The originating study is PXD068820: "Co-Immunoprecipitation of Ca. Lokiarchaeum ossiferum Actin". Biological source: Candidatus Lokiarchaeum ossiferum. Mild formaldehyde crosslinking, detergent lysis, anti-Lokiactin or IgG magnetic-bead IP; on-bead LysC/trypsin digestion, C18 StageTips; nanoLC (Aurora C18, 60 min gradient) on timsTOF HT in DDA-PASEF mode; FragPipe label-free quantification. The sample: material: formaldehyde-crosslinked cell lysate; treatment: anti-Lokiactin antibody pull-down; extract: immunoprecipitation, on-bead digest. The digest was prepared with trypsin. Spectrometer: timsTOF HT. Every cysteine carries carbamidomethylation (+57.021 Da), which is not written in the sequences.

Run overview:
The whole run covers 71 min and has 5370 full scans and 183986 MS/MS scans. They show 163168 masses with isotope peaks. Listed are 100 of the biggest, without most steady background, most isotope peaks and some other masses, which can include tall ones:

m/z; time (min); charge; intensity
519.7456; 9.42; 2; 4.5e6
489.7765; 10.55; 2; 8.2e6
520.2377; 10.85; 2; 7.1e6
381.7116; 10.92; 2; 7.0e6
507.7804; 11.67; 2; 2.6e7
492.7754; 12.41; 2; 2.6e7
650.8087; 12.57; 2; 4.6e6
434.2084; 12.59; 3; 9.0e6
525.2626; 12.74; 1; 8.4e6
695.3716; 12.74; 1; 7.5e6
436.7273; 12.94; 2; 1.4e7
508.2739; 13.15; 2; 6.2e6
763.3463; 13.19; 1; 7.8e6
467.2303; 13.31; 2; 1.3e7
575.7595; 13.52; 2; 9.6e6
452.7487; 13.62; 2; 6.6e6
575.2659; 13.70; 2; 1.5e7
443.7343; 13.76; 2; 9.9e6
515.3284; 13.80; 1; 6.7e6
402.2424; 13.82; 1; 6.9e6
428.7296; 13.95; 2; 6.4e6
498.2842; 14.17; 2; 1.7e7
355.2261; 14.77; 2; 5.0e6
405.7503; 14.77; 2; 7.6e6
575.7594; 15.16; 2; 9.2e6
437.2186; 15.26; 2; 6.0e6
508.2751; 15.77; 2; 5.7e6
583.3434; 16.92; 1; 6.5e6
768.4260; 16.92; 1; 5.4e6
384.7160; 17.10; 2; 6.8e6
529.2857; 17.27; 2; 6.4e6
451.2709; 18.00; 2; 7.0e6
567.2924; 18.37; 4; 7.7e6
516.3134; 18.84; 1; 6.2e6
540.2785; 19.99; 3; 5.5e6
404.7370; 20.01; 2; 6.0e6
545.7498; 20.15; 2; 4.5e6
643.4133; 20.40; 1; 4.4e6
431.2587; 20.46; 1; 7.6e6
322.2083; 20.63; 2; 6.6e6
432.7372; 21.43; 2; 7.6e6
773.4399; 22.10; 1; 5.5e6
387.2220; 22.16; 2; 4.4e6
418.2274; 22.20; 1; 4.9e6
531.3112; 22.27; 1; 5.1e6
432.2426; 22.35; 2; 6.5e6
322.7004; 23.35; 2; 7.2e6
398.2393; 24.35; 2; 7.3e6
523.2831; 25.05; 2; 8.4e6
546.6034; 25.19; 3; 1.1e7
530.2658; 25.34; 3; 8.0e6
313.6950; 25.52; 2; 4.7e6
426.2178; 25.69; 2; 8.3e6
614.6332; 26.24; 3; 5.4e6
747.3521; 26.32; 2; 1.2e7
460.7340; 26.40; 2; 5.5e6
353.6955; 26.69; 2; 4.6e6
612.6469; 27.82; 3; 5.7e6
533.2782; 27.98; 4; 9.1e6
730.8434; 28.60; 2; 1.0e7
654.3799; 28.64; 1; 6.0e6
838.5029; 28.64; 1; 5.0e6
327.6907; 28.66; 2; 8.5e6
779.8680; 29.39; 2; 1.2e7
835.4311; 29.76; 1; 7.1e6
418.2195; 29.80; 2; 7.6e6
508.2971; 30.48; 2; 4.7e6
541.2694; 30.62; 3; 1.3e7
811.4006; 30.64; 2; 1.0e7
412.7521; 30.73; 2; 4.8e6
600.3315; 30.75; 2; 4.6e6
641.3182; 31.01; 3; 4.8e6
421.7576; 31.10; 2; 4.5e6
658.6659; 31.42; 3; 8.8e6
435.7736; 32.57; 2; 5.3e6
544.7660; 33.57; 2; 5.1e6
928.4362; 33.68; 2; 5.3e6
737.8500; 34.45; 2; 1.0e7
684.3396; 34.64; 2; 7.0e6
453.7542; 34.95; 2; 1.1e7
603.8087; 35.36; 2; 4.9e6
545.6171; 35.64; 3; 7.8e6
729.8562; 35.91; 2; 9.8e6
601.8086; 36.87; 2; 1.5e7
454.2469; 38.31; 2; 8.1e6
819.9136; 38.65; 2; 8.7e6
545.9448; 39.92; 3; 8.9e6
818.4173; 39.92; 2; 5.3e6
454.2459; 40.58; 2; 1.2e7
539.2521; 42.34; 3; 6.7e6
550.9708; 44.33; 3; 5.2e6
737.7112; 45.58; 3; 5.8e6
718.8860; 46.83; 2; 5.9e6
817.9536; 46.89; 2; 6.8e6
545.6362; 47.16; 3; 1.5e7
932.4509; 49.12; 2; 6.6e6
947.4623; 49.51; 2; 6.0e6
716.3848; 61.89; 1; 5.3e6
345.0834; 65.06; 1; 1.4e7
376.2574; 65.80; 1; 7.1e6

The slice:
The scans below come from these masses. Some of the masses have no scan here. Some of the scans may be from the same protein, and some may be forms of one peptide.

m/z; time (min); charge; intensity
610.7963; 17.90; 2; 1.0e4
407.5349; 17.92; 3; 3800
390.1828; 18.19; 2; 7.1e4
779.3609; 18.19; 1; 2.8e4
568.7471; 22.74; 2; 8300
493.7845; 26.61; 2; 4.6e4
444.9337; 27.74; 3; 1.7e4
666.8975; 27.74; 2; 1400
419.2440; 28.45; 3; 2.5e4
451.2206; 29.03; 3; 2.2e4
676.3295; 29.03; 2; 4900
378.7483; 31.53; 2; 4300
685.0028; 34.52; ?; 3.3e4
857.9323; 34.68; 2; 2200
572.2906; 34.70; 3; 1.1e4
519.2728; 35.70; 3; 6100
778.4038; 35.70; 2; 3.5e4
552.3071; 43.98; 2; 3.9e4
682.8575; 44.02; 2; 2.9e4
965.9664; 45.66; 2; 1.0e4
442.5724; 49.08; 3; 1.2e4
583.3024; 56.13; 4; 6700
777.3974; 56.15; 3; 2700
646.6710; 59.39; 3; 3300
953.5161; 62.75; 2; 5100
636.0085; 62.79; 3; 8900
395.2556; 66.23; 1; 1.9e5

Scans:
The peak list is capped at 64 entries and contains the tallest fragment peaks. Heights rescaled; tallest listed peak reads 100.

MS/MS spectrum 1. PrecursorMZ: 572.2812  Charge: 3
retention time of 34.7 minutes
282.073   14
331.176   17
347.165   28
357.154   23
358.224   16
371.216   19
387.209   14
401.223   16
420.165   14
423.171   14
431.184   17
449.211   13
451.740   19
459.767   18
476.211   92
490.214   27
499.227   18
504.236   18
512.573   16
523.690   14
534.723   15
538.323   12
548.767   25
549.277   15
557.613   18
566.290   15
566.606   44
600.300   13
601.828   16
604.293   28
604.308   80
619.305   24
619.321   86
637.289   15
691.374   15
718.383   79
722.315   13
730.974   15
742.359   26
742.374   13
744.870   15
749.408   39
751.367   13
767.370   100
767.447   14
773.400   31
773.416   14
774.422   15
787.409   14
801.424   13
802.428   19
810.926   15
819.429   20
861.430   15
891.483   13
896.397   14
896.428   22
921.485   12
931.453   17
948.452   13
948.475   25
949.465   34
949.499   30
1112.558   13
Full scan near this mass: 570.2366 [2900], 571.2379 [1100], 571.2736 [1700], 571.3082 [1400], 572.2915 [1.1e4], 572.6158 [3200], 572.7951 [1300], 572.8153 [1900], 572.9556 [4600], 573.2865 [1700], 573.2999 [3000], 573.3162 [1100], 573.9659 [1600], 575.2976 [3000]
Assignment: RLSFDVTEYKEDGR
Match probability: 99%
Competing matches: none found
Fragment matches:
- y3+, 347.165
- b7-H2O++, 401.223
- y4+, 476.211
- y8++, 499.227
- y9++, 548.767
- precursor-H2O+++, 566.290
- precursor-NH3+++, 566.606
- y5+, 604.308
- b5+, 619.321
- b6+, 718.383
- b12++, 742.359
- y6+, 767.370
- b7-H2O+, 801.424
- b7+, 819.429
- y7+, 896.397
- b8-NH3+, 931.453
- b8+, 948.475

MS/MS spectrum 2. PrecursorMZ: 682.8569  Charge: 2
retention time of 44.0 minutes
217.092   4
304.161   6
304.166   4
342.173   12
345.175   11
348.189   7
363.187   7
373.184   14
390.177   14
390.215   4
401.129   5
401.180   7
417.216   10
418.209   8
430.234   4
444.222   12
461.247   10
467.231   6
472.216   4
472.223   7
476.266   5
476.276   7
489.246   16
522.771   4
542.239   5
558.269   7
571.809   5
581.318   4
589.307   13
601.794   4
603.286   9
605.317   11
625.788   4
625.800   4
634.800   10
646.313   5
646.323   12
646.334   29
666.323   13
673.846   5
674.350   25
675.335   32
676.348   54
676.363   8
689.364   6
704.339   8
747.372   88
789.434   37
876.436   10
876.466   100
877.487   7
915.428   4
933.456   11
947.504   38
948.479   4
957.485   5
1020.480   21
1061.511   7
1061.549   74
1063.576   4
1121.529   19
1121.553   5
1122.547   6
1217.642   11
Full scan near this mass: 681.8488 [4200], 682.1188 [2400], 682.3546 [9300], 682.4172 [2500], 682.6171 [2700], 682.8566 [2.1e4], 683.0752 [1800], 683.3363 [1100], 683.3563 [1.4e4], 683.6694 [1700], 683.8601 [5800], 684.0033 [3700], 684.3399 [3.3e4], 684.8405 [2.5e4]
Assignment: FGVNASIAEIESK
Match probability: 99%
Competing matches: none found
Fragment matches:
- b3+, 304.166
- y3-H2O+, 345.175
- y3+, 363.187
- a4+, 390.215
- b4-NH3+, 401.180
- b4+, 418.209
- b5-NH3+, 472.216
- y4+, 476.276
- b5+, 489.246
- y10-NH3++, 522.771
- b6-H2O+, 558.269
- y11-H2O++, 571.809
- y5+, 605.317
- precursor-H2O++, 673.846
- precursor-NH3++, 674.350
- y6+, 676.348
- b7+, 689.364
- y7+, 789.434
- y8+, 876.466
- y9+, 947.504
- y10+, 1061.549
- y12+, 1217.642

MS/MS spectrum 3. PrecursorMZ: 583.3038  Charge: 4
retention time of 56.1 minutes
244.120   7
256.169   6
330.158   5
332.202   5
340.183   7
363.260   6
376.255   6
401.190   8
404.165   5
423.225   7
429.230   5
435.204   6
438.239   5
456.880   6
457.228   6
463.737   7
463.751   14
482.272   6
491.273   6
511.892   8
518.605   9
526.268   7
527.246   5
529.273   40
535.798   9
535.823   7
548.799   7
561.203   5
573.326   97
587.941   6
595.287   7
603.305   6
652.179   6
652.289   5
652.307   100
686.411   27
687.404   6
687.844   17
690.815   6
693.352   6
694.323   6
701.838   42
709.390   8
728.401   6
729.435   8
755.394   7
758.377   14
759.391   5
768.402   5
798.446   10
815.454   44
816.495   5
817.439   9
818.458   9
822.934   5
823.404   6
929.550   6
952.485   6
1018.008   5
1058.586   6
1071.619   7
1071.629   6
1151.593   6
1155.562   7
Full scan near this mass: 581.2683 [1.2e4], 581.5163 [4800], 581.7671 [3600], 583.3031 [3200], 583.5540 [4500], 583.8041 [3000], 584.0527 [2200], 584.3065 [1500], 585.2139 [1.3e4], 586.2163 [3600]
Assignment: HDHRLPIGMMDVIEIPEISK
Match probability: 90%
Competing matches: none found
Fragment matches:
- b11+++, 435.204
- internal DVIE, 457.228
- b8++, 463.751
- b9++, 529.273
- y5+, 573.326
- b11++, 652.307
- y6+, 686.411
- b12++, 701.838
- b13++, 758.377
- y7+, 815.454

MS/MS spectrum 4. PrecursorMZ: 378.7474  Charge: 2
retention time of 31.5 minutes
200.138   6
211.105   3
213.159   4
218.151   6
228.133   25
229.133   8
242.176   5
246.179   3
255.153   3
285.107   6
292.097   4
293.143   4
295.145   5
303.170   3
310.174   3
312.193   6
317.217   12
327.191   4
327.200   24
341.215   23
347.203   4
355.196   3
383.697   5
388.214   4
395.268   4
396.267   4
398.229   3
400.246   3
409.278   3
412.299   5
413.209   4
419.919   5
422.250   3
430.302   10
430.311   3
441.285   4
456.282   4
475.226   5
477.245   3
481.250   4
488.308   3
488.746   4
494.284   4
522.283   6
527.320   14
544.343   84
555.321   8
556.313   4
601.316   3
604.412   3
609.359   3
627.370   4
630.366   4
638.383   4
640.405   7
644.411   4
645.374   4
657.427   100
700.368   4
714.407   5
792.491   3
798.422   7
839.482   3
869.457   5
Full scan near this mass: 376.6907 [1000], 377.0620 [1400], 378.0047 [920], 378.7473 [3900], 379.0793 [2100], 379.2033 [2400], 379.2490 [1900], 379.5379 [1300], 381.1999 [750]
Assignment: VLNLVAK
Match probability: 90%
Competing matches: none found
Fragment matches:
- y2-H2O+, 200.138
- b2+, 213.159
- y2+, 218.151
- internal LN, 228.133
- b3-NH3+, 310.174
- y3+, 317.217
- b3+, 327.200
- internal LNL, 341.215
- y4+, 430.302
- y5-NH3+, 527.320
- y5+, 544.343
- y6-NH3+, 640.405
- y6+, 657.427

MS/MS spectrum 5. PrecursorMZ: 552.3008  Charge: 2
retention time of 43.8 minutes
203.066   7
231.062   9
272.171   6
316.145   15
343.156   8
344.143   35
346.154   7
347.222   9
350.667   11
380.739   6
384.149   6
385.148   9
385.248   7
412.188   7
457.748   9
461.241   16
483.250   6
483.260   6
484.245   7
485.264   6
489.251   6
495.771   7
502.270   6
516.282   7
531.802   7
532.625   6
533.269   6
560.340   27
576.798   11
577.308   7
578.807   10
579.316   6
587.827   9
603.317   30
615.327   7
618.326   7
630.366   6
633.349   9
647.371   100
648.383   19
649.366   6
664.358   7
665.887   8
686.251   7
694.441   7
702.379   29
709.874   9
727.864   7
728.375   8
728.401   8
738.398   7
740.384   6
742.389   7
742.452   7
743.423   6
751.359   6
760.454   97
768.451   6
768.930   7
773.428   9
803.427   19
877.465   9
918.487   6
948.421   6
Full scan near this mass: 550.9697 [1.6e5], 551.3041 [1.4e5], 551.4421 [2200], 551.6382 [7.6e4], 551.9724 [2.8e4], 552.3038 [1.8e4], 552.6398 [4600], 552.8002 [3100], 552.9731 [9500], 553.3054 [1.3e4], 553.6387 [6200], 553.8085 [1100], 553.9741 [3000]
Assignment: DDILSTLQAK
Match probability: 90%
Competing matches: none found
Fragment matches:
- a2+, 203.066
- b2+, 231.062
- a3+, 316.145
- b3+, 344.143
- y7++, 380.739
- y5+, 560.340
- y6+, 647.371
- b7-H2O+, 740.384
- y7-H2O+, 742.452
- y7-NH3+, 743.423
- y7+, 760.454

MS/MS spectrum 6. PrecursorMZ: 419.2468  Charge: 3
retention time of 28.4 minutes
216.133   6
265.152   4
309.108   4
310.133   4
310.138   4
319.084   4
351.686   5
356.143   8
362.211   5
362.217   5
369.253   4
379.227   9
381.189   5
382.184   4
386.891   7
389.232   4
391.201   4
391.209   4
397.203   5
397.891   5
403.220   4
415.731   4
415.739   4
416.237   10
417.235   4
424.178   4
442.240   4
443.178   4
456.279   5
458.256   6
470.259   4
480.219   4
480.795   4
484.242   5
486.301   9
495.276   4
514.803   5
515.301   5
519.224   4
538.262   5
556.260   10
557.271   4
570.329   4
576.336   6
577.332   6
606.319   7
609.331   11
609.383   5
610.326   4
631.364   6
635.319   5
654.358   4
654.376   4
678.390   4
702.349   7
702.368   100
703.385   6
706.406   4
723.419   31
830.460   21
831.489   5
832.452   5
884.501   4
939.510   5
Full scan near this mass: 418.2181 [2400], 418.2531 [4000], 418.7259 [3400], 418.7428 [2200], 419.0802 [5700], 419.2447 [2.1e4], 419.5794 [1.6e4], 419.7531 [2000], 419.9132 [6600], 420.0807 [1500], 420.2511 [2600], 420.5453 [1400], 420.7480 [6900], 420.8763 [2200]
Assignment: NIVVKPEEISK
Match probability: 90%
Competing matches: none found
Fragment matches:
- y2-H2O+, 216.133
- y6++, 351.686
- internal PEE, 356.143
- y7++, 415.731
- y4-H2O+, 458.256
- internal KPEE, 484.242
- y9++, 514.803
- y9++ isotope, 515.301
- internal PEEIS, 556.260
- y6+, 702.368
- y7+, 830.460

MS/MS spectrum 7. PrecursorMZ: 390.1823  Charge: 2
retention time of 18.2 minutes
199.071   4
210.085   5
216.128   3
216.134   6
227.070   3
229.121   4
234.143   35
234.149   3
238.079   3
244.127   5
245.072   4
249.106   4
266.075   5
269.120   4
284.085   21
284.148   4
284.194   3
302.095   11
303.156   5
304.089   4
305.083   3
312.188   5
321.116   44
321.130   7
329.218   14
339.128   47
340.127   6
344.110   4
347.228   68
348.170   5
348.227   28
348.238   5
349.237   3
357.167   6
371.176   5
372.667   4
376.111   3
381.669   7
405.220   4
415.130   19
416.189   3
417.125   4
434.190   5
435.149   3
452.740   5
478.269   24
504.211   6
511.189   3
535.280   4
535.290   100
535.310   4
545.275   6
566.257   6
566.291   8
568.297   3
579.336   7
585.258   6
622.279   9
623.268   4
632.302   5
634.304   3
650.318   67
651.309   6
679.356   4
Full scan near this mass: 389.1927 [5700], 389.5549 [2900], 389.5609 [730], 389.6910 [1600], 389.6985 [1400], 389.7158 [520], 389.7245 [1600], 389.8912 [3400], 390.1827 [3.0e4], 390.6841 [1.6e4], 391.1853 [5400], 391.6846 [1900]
Assignment: EDGMLSK
Match probability: 99%
Competing matches: none found
Fragment matches:
- y2-H2O+, 216.134
- b2-H2O+, 227.070
- y2+, 234.143
- b2+, 245.072
- b3-H2O+, 284.085
- b3+, 302.095
- y3-H2O+, 329.218
- y3+, 347.228
- precursor-NH3++, 381.669
- b4-H2O+, 415.130
- y4+, 478.269
- y5+, 535.290
- y6-H2O+, 632.302
- y6+, 650.318

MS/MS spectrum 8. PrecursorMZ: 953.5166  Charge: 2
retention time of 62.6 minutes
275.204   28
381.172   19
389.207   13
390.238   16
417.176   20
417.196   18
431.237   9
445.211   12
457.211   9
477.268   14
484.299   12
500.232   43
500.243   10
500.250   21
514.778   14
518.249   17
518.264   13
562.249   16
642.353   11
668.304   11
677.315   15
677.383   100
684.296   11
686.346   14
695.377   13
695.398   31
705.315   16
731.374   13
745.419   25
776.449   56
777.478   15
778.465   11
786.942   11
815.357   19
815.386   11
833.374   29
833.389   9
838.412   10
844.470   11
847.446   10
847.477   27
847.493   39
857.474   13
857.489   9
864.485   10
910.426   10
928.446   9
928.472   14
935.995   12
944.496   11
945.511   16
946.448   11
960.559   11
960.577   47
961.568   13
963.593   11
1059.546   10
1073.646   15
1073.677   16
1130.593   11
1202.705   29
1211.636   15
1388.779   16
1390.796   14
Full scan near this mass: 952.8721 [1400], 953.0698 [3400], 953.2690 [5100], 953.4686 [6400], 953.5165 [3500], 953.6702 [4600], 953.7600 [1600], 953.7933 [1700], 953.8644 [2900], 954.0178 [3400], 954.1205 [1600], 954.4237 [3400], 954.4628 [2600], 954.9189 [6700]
Assignment: DSITTWEILAVSLSDKK
Match probability: 99%
Competing matches: none found
Fragment matches:
- y2+, 275.204
- a4+, 389.207
- y3+, 390.238
- internal TWE, 417.176
- b4+, 417.196
- y4+, 477.268
- b5-H2O+, 500.232
- b5+, 518.249
- y6+, 677.383
- y13++, 745.419
- y7+, 776.449
- y14-H2O++, 786.942
- b7-H2O+, 815.357
- b7+, 833.374
- y8+, 847.493
- b8-H2O+, 928.446
- precursor-H2O++, 944.496
- b8+, 946.448
- y9+, 960.577
- b9+, 1059.546
- y10+, 1073.646
- b10+, 1130.593
- y11+, 1202.705
- b11-H2O+, 1211.636
- y12+, 1388.779

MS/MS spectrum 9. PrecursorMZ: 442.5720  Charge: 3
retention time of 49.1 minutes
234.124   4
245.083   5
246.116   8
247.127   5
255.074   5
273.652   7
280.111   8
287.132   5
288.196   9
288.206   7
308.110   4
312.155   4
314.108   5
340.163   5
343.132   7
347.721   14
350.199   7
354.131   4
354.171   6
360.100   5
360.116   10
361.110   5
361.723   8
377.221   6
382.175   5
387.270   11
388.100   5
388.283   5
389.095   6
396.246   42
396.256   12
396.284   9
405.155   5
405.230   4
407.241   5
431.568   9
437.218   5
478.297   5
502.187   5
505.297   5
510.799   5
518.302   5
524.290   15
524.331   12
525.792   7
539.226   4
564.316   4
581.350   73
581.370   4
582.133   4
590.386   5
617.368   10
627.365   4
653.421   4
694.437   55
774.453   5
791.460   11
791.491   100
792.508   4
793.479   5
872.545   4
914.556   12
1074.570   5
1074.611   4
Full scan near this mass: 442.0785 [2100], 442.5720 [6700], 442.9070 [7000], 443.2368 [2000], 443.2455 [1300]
Assignment: NFCLPLGHVLR
Match probability: 99%
Competing matches: none found
Fragment matches:
- a2+, 234.124
- y2+, 288.206
- y6++, 347.721
- y3+, 387.270
- y7++, 396.246
- internal LGHV, 407.241
- y9-NH3++, 524.290
- y4+, 524.331
- y5-NH3+, 564.316
- y5+, 581.350
- y6+, 694.437
- y7-NH3+, 774.453
- y7+, 791.491

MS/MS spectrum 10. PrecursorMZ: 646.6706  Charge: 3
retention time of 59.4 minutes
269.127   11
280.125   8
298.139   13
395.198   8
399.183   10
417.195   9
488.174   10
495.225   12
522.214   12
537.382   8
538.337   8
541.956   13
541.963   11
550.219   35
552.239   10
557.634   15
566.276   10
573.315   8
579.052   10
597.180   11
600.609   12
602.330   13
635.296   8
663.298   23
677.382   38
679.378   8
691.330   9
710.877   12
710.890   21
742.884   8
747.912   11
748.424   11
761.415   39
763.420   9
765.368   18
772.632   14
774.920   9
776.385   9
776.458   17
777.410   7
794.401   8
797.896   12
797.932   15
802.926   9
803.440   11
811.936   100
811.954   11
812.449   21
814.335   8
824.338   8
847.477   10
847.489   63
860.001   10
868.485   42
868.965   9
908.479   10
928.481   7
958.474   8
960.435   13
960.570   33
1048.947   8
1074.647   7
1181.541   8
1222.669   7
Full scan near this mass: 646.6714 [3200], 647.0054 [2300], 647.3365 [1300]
Compared with scan 8, the neutral mass is about 31.97 Da heavier. Shared peaks include that scan's b4+, y6+, y7+, y8+ and y9+. Shifted by that mass, divided by the ion's charge: that scan's y13++ to 761.415.
Assignment: DSITTW[+31.9898]EILAVSLSDKK
Match probability: 85%
Competing matches: none found
Fragment matches:
- b3-H2O+, 298.139
- b4-H2O+, 399.183
- b4+, 417.195
- y5-NH3+, 573.315
- y6+, 677.382
- y12++, 710.890
- y13++, 761.415
- y7+, 776.458
- y14-H2O++, 802.926
- y14++, 811.936
- y8+, 847.489
- y15++, 868.485
- b8-H2O+, 960.435
- y9+, 960.570

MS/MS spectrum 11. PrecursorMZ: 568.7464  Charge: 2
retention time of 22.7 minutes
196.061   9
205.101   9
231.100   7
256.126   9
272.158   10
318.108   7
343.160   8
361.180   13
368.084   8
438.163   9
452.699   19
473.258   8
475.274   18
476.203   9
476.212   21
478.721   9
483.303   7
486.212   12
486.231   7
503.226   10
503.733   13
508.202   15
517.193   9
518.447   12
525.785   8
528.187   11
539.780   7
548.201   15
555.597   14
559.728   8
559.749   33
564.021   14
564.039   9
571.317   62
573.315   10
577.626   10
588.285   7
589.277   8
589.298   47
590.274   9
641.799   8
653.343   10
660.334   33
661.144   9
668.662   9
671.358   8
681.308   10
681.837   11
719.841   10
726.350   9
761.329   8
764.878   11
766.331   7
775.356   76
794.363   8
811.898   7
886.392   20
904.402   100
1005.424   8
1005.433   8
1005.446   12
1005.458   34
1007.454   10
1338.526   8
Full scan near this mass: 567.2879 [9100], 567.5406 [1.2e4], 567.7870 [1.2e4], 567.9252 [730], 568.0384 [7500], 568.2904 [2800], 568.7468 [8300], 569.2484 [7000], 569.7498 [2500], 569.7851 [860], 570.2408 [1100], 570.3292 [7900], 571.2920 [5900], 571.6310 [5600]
Assignment: MTEDAIDGER
Match probability: 99%
Competing matches: none found
Fragment matches:
- a2+, 205.101
- y3+, 361.180
- y8++, 452.699
- y4+, 476.212
- y9++, 503.226
- b5+, 548.201
- precursor-H2O++, 559.749
- y5+, 589.298
- y6+, 660.334
- y7+, 775.356
- y8-H2O+, 886.392
- y8+, 904.402
- y9+, 1005.446

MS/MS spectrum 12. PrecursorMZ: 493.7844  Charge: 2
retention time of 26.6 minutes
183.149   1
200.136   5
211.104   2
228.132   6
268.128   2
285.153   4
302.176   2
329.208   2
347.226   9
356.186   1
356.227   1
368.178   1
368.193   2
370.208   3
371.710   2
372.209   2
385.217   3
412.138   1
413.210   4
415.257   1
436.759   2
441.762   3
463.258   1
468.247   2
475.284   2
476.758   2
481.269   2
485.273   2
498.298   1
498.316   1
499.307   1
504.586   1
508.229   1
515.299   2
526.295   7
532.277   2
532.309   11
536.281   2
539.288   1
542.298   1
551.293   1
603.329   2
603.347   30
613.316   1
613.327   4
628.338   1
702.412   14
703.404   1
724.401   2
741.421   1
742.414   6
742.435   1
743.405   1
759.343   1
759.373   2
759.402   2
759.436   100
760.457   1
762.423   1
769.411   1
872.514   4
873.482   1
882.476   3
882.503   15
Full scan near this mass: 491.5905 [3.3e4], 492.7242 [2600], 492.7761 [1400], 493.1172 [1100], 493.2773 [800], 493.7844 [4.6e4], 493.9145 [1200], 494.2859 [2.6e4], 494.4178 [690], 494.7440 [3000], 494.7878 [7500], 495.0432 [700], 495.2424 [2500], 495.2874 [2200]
Assignment: NIGVAGQISK
Match probability: 99%
Competing matches: none found
Fragment matches:
- a2+, 200.136
- b2-NH3+, 211.104
- b2+, 228.132
- b3-NH3+, 268.128
- b3+, 285.153
- y6++, 302.176
- y3+, 347.226
- internal AGQI, 370.208
- y8-NH3++, 371.710
- y9++, 436.759
- y4+, 475.284
- precursor-NH3++, 485.273
- y5+, 532.309
- y6+, 603.347
- y7+, 702.412
- y8-H2O+, 741.421
- y8-NH3+, 742.414
- y8+, 759.436
- y9+, 872.514

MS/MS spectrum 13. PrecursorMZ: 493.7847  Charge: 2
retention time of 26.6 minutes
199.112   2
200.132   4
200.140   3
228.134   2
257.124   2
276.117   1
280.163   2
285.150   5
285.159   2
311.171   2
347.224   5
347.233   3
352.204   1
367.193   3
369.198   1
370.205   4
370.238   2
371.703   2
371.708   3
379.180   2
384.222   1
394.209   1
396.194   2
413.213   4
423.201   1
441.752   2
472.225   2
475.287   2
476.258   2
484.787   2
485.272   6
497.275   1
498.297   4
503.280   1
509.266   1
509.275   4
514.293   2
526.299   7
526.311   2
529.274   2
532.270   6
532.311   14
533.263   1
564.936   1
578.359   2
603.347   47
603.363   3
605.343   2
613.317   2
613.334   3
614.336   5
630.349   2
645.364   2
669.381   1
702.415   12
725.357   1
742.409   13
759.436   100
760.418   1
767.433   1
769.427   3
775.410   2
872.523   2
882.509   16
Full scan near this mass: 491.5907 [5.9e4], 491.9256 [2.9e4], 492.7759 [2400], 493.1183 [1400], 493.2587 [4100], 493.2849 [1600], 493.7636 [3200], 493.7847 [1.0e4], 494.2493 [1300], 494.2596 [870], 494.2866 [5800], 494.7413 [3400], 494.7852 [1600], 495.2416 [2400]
The same precursor as scan 12 and at about the same time. Recurring here: scan 12's b3+, y3+, y4+, y5+, y6+, y7+, y8+ and y9+.
Assignment: NIGVAGQISK
Match probability: 99%
Competing matches: none found
Fragment matches:
- a2+, 200.140
- b2+, 228.134
- internal AGQ, 257.124
- b3+, 285.159
- y3+, 347.233
- b4-NH3+, 367.193
- y8-NH3++, 371.708
- b4+, 384.222
- y4+, 475.287
- precursor-H2O++, 484.787
- precursor-NH3++, 485.272
- y5-H2O+, 514.293
- y5+, 532.311
- y6+, 603.347
- y7+, 702.415
- y8-NH3+, 742.409
- y8+, 759.436
- y9+, 872.523

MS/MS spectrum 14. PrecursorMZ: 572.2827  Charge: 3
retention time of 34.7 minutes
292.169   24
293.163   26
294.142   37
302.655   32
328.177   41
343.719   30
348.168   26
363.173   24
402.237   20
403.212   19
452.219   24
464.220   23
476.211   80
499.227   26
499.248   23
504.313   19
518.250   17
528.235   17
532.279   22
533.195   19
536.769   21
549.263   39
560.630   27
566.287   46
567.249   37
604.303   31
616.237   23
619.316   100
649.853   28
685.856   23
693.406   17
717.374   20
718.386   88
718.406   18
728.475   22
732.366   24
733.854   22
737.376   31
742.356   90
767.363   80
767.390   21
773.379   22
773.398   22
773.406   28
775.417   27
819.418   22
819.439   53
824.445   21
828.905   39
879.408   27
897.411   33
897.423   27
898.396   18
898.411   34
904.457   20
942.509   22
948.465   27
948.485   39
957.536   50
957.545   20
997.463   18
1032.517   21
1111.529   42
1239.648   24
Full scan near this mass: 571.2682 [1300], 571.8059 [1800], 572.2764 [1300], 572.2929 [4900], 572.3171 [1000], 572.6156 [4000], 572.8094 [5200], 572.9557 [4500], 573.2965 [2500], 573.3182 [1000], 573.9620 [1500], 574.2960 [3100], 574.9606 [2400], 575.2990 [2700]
Same precursor as scan 1 and at about the same time. Shared peaks include that scan's b6+, b7+, b8+, b12++, y4+, y5+, y6+ and y8++.
Assignment: RLSFDVTEYKEDGR
Match probability: 99%
Competing matches: none found
Fragment matches:
- y5-NH3++, 294.142
- y5++, 302.655
- y4+, 476.211
- y8++, 499.227
- precursor-H2O+++, 566.287
- y5+, 604.303
- b5+, 619.316
- b6+, 718.386
- b12-NH3++, 733.854
- b12++, 742.356
- y6+, 767.363
- b7+, 819.439
- b8+, 948.485
- y8+, 997.463
- b9+, 1111.529
- b10+, 1239.648

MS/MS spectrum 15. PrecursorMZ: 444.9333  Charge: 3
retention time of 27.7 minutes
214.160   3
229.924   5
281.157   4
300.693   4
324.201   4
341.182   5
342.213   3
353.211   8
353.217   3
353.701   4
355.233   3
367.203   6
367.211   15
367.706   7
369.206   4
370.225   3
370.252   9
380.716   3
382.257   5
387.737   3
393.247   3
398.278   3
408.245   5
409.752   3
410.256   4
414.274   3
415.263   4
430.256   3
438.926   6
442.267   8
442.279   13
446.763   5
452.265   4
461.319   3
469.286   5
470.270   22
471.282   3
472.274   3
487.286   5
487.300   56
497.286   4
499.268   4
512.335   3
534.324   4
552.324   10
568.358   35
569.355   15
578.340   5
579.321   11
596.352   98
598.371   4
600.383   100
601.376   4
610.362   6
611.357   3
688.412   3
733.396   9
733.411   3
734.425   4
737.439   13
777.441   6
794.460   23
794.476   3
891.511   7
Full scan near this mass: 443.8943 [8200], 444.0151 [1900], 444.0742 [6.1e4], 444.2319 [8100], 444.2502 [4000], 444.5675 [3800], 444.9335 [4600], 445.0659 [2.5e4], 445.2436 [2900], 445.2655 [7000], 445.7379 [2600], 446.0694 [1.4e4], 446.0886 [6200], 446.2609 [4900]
Assignment: RLATPGHLQIAR
Match probability: 90%
Competing matches: none found
Fragment matches:
- y5++, 300.693
- b3-NH3+, 324.201
- y3-NH3+, 342.213
- internal LQI, 355.233
- b7++, 367.211
- precursor-H2O+++, 438.926
- b4+, 442.279
- y4-H2O+, 469.286
- y4-NH3+, 470.270
- y4+, 487.300
- a6+, 568.358
- b6-H2O+, 578.340
- b6-NH3+, 579.321
- b6+, 596.352
- y5+, 600.383
- b7+, 733.411
- y6+, 737.439
- y7-NH3+, 777.441
- y7+, 794.460
- y8+, 891.511

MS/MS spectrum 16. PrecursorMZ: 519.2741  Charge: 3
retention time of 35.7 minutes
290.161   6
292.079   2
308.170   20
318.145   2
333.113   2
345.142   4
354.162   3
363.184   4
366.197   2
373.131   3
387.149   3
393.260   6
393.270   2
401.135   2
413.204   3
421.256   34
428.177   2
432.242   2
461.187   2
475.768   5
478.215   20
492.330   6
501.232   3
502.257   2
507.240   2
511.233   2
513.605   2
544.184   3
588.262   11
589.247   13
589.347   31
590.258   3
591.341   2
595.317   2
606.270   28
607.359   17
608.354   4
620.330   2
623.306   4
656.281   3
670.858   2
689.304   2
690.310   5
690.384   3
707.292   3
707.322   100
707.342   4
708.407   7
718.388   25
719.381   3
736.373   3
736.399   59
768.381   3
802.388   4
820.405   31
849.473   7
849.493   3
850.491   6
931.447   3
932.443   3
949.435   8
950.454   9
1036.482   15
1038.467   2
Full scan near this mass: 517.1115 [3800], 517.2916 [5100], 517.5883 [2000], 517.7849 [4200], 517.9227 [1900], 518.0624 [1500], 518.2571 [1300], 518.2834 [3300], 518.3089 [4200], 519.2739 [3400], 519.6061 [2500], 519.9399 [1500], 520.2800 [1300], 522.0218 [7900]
Assignment: HGLIVSEITQDESK
Match probability: 99%
Competing matches: none found
Fragment matches:
- b3-H2O+, 290.161
- b3+, 308.170
- internal TQD, 345.142
- y6++, 354.162
- y3+, 363.184
- a4+, 393.260
- b4+, 421.256
- y4-NH3+, 461.187
- b9++, 475.768
- y4+, 478.215
- precursor-NH3+++, 513.605
- y5-H2O+, 588.262
- y5-NH3+, 589.247
- b6-H2O+, 589.347
- y5+, 606.270
- b6+, 607.359
- y6-H2O+, 689.304
- y6+, 707.322
- a7+, 708.407
- b7-H2O+, 718.388
- b7+, 736.399
- y7-H2O+, 802.388
- y7+, 820.405
- b8+, 849.473
- y8-H2O+, 931.447
- y8-H2O+ isotope, 932.443
- y8+, 949.435
- y9+, 1036.482

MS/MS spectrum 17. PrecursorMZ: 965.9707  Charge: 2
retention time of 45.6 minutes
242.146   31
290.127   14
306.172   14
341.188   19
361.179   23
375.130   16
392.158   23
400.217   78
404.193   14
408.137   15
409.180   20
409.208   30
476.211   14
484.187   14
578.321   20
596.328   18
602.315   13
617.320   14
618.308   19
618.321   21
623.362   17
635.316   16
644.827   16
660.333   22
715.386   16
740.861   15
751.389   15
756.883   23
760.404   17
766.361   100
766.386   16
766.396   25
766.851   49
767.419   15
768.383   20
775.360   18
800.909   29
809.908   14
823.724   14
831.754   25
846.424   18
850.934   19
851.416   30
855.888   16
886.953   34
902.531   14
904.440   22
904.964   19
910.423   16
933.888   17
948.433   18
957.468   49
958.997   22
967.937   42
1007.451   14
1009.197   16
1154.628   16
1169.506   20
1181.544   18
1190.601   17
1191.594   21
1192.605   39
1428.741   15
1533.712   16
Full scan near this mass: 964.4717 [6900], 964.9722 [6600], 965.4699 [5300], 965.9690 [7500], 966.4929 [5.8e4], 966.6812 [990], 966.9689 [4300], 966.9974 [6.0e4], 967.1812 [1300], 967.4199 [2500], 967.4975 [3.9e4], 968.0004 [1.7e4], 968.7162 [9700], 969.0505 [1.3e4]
Assignment: LQGTPVAQMTEDAIDGER
Match probability: 40%
Competing matches: none found
Fragment matches:
- b2+, 242.146
- y3+, 361.179
- b4+, 400.217
- y4+, 476.211
- b6-H2O+, 578.321
- y6+, 660.333
- y14++, 766.361
- y7+, 775.360

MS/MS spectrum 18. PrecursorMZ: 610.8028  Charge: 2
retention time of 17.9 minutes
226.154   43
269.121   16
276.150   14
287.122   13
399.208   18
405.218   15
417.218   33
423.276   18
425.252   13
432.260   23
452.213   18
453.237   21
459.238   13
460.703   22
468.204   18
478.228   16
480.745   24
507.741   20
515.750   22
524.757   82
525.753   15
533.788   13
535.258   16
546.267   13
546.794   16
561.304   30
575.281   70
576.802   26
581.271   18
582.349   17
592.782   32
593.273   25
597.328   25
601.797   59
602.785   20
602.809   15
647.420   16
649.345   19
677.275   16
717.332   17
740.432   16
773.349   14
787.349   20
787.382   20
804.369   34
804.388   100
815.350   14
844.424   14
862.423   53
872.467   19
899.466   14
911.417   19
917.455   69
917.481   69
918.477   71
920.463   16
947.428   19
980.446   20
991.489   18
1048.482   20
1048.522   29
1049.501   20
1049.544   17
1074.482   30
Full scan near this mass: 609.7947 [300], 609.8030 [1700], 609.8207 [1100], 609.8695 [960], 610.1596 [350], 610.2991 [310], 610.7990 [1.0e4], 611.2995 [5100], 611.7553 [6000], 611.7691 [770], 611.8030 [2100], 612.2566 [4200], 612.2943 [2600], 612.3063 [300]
Assignment: ATMLNEEREK
Match probability: 99%
Competing matches: none found
Fragment matches:
- b4-H2O+, 399.208
- b4+, 417.218
- y3+, 432.260
- y7++, 459.238
- y8-H2O++, 515.750
- y8++, 524.757
- y4+, 561.304
- y9++, 575.281
- precursor-H2O++, 601.797
- y6-NH3+, 787.349
- y6+, 804.388
- y7-H2O+, 899.466
- y7+, 917.481
- y7+ isotope, 918.477
- y8+, 1048.522
- b9+, 1074.482

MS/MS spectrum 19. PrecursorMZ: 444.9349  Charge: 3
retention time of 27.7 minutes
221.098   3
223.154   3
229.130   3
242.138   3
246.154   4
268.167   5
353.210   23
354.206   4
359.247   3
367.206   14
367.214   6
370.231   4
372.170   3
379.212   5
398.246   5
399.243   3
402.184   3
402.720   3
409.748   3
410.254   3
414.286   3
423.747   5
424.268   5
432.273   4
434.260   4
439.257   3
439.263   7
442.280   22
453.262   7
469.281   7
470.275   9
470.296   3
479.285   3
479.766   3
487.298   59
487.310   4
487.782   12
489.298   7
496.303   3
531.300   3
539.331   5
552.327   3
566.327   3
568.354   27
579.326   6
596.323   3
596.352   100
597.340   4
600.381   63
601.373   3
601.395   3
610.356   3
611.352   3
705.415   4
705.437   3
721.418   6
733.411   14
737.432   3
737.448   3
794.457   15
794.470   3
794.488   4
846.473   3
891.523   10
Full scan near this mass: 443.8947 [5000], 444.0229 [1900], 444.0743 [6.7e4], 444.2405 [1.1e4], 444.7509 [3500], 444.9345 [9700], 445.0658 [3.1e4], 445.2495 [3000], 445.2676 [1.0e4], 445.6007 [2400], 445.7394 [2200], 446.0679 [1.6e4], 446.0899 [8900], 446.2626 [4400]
Same precursor as scan 15 and at about the same time. The peaks in common include that scan's b6+, b7+, b7++, y4+, y5+, y6+, y7+ and y8+.
Assignment: RLATPGHLQIAR
Match probability: 99%
Competing matches: none found
Fragment matches:
- y2-NH3+, 229.130
- y2+, 246.154
- y3+, 359.247
- b7++, 367.206
- internal HLQ, 379.212
- b8++, 423.747
- b4-H2O+, 424.268
- precursor-NH3+++, 439.257
- b4+, 442.280
- y4-NH3+, 470.275
- y4+, 487.298
- b9++, 487.782
- b5+, 539.331
- a6+, 568.354
- b6-NH3+, 579.326
- b6+, 596.352
- y5+, 600.381
- a7+, 705.415
- b7+, 733.411
- y6+, 737.448
- y7+, 794.457
- y8+, 891.523

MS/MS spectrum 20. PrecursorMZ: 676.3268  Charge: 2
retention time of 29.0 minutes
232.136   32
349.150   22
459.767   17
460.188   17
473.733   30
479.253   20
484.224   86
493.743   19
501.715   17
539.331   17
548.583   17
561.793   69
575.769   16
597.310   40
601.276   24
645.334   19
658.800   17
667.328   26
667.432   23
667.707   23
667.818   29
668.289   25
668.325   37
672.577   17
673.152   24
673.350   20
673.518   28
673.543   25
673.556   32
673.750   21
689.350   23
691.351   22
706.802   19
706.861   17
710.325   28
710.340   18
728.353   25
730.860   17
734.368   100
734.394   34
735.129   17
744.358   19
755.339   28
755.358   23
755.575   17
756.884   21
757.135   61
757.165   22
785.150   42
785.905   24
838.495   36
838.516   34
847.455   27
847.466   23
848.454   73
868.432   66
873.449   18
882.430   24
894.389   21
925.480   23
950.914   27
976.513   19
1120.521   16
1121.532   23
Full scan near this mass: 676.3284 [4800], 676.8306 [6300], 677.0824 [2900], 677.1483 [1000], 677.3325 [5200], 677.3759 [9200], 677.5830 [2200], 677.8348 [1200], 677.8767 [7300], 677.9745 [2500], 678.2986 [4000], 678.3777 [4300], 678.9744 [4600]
Assignment: GGDFQLHLHDGR
Match probability: 99%
Competing matches: none found
Fragment matches:
- y2+, 232.136
- y8-H2O++, 479.253
- y4+, 484.224
- y9++, 561.793
- y5+, 597.310
- precursor-H2O++, 667.328
- precursor-NH3++, 667.818
- precursor-NH3++ isotope, 668.325
- y6+, 734.368
- b7+, 755.339
- y7+, 847.455
- b8+, 868.432
- b10+, 1120.521

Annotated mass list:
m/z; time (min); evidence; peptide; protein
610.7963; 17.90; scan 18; ATMLNEEREK; CheW-like domain-containing protein (A0ABY6HMF5)
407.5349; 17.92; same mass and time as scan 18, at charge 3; ATMLNEEREK; CheW-like domain-containing protein (A0ABY6HMF5)
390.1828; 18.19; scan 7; EDGMLSK; C3 of Bos taurus, a contaminant
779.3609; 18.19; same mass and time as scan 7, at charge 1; EDGMLSK; C3 of Bos taurus, a contaminant
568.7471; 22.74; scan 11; MTEDAIDGER; C3 of Bos taurus, a contaminant
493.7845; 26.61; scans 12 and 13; NIGVAGQISK; rps4e
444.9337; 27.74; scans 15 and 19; RLATPGHLQIAR; rps4e
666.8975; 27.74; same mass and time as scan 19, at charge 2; RLATPGHLQIAR; rps4e
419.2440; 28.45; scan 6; NIVVKPEEISK; rps4e
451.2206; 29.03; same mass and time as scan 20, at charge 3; GGDFQLHLHDGR; rps4e
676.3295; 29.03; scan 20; GGDFQLHLHDGR; rps4e
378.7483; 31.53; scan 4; VLNLVAK; CheW-like domain-containing protein (A0ABY6HMF5)
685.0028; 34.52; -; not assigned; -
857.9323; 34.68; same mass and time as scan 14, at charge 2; RLSFDVTEYKEDGR; CheW-like domain-containing protein (A0ABY6HMF5)
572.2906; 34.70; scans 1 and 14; RLSFDVTEYKEDGR; CheW-like domain-containing protein (A0ABY6HMF5)
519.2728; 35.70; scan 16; HGLIVSEITQDESK; rps4e
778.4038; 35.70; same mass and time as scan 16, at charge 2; HGLIVSEITQDESK; rps4e
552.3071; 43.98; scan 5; DDILSTLQAK; CheW-like domain-containing protein (A0ABY6HMF5)
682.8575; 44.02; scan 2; FGVNASIAEIESK; rps4e
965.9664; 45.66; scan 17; LQGTPVAQMTEDAIDGER (only a guess); C3 of Bos taurus, a contaminant, if the peptide is right
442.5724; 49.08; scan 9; NFCLPLGHVLR; rps4e
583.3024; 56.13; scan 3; HDHRLPIGMMDVIEIPEISK; rps4e
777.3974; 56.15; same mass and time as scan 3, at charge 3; HDHRLPIGMMDVIEIPEISK; rps4e
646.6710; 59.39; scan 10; DSITTW[+31.9898]EILAVSLSDKK; C3 of Bos taurus, a contaminant
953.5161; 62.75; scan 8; DSITTWEILAVSLSDKK; C3 of Bos taurus, a contaminant
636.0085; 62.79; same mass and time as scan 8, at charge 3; DSITTWEILAVSLSDKK; C3 of Bos taurus, a contaminant
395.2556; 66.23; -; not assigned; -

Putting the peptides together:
- Scans 1, 4, 5, 14 and 18: 4 peptides of CheW-like domain-containing protein (NEF87_000979, A0ABY6HMF5). These scans cover residues 70-83, 165-171, 186-195 and 209-218 of its 550 residues.
- Scans 2, 3, 6, 9, 12, 13, 15, 16, 19 and 20: 8 peptides of Small ribosomal subunit protein eS4 (rps4e, A0ABY6HV52). These scans cover residues 12-23, 43-53, 82-101, 111-124, 138-160, 195-204 and 209-221 of its 248 residues.
- Scans 7, 8, 10 and 11: 3 peptides of Complement C3 (C3, Q2UVX4, Bos taurus), a common contaminant. These scans cover residues 796-812, 989-998 and 1496-1502 of its 1661 residues. Scan 17 may belong here too.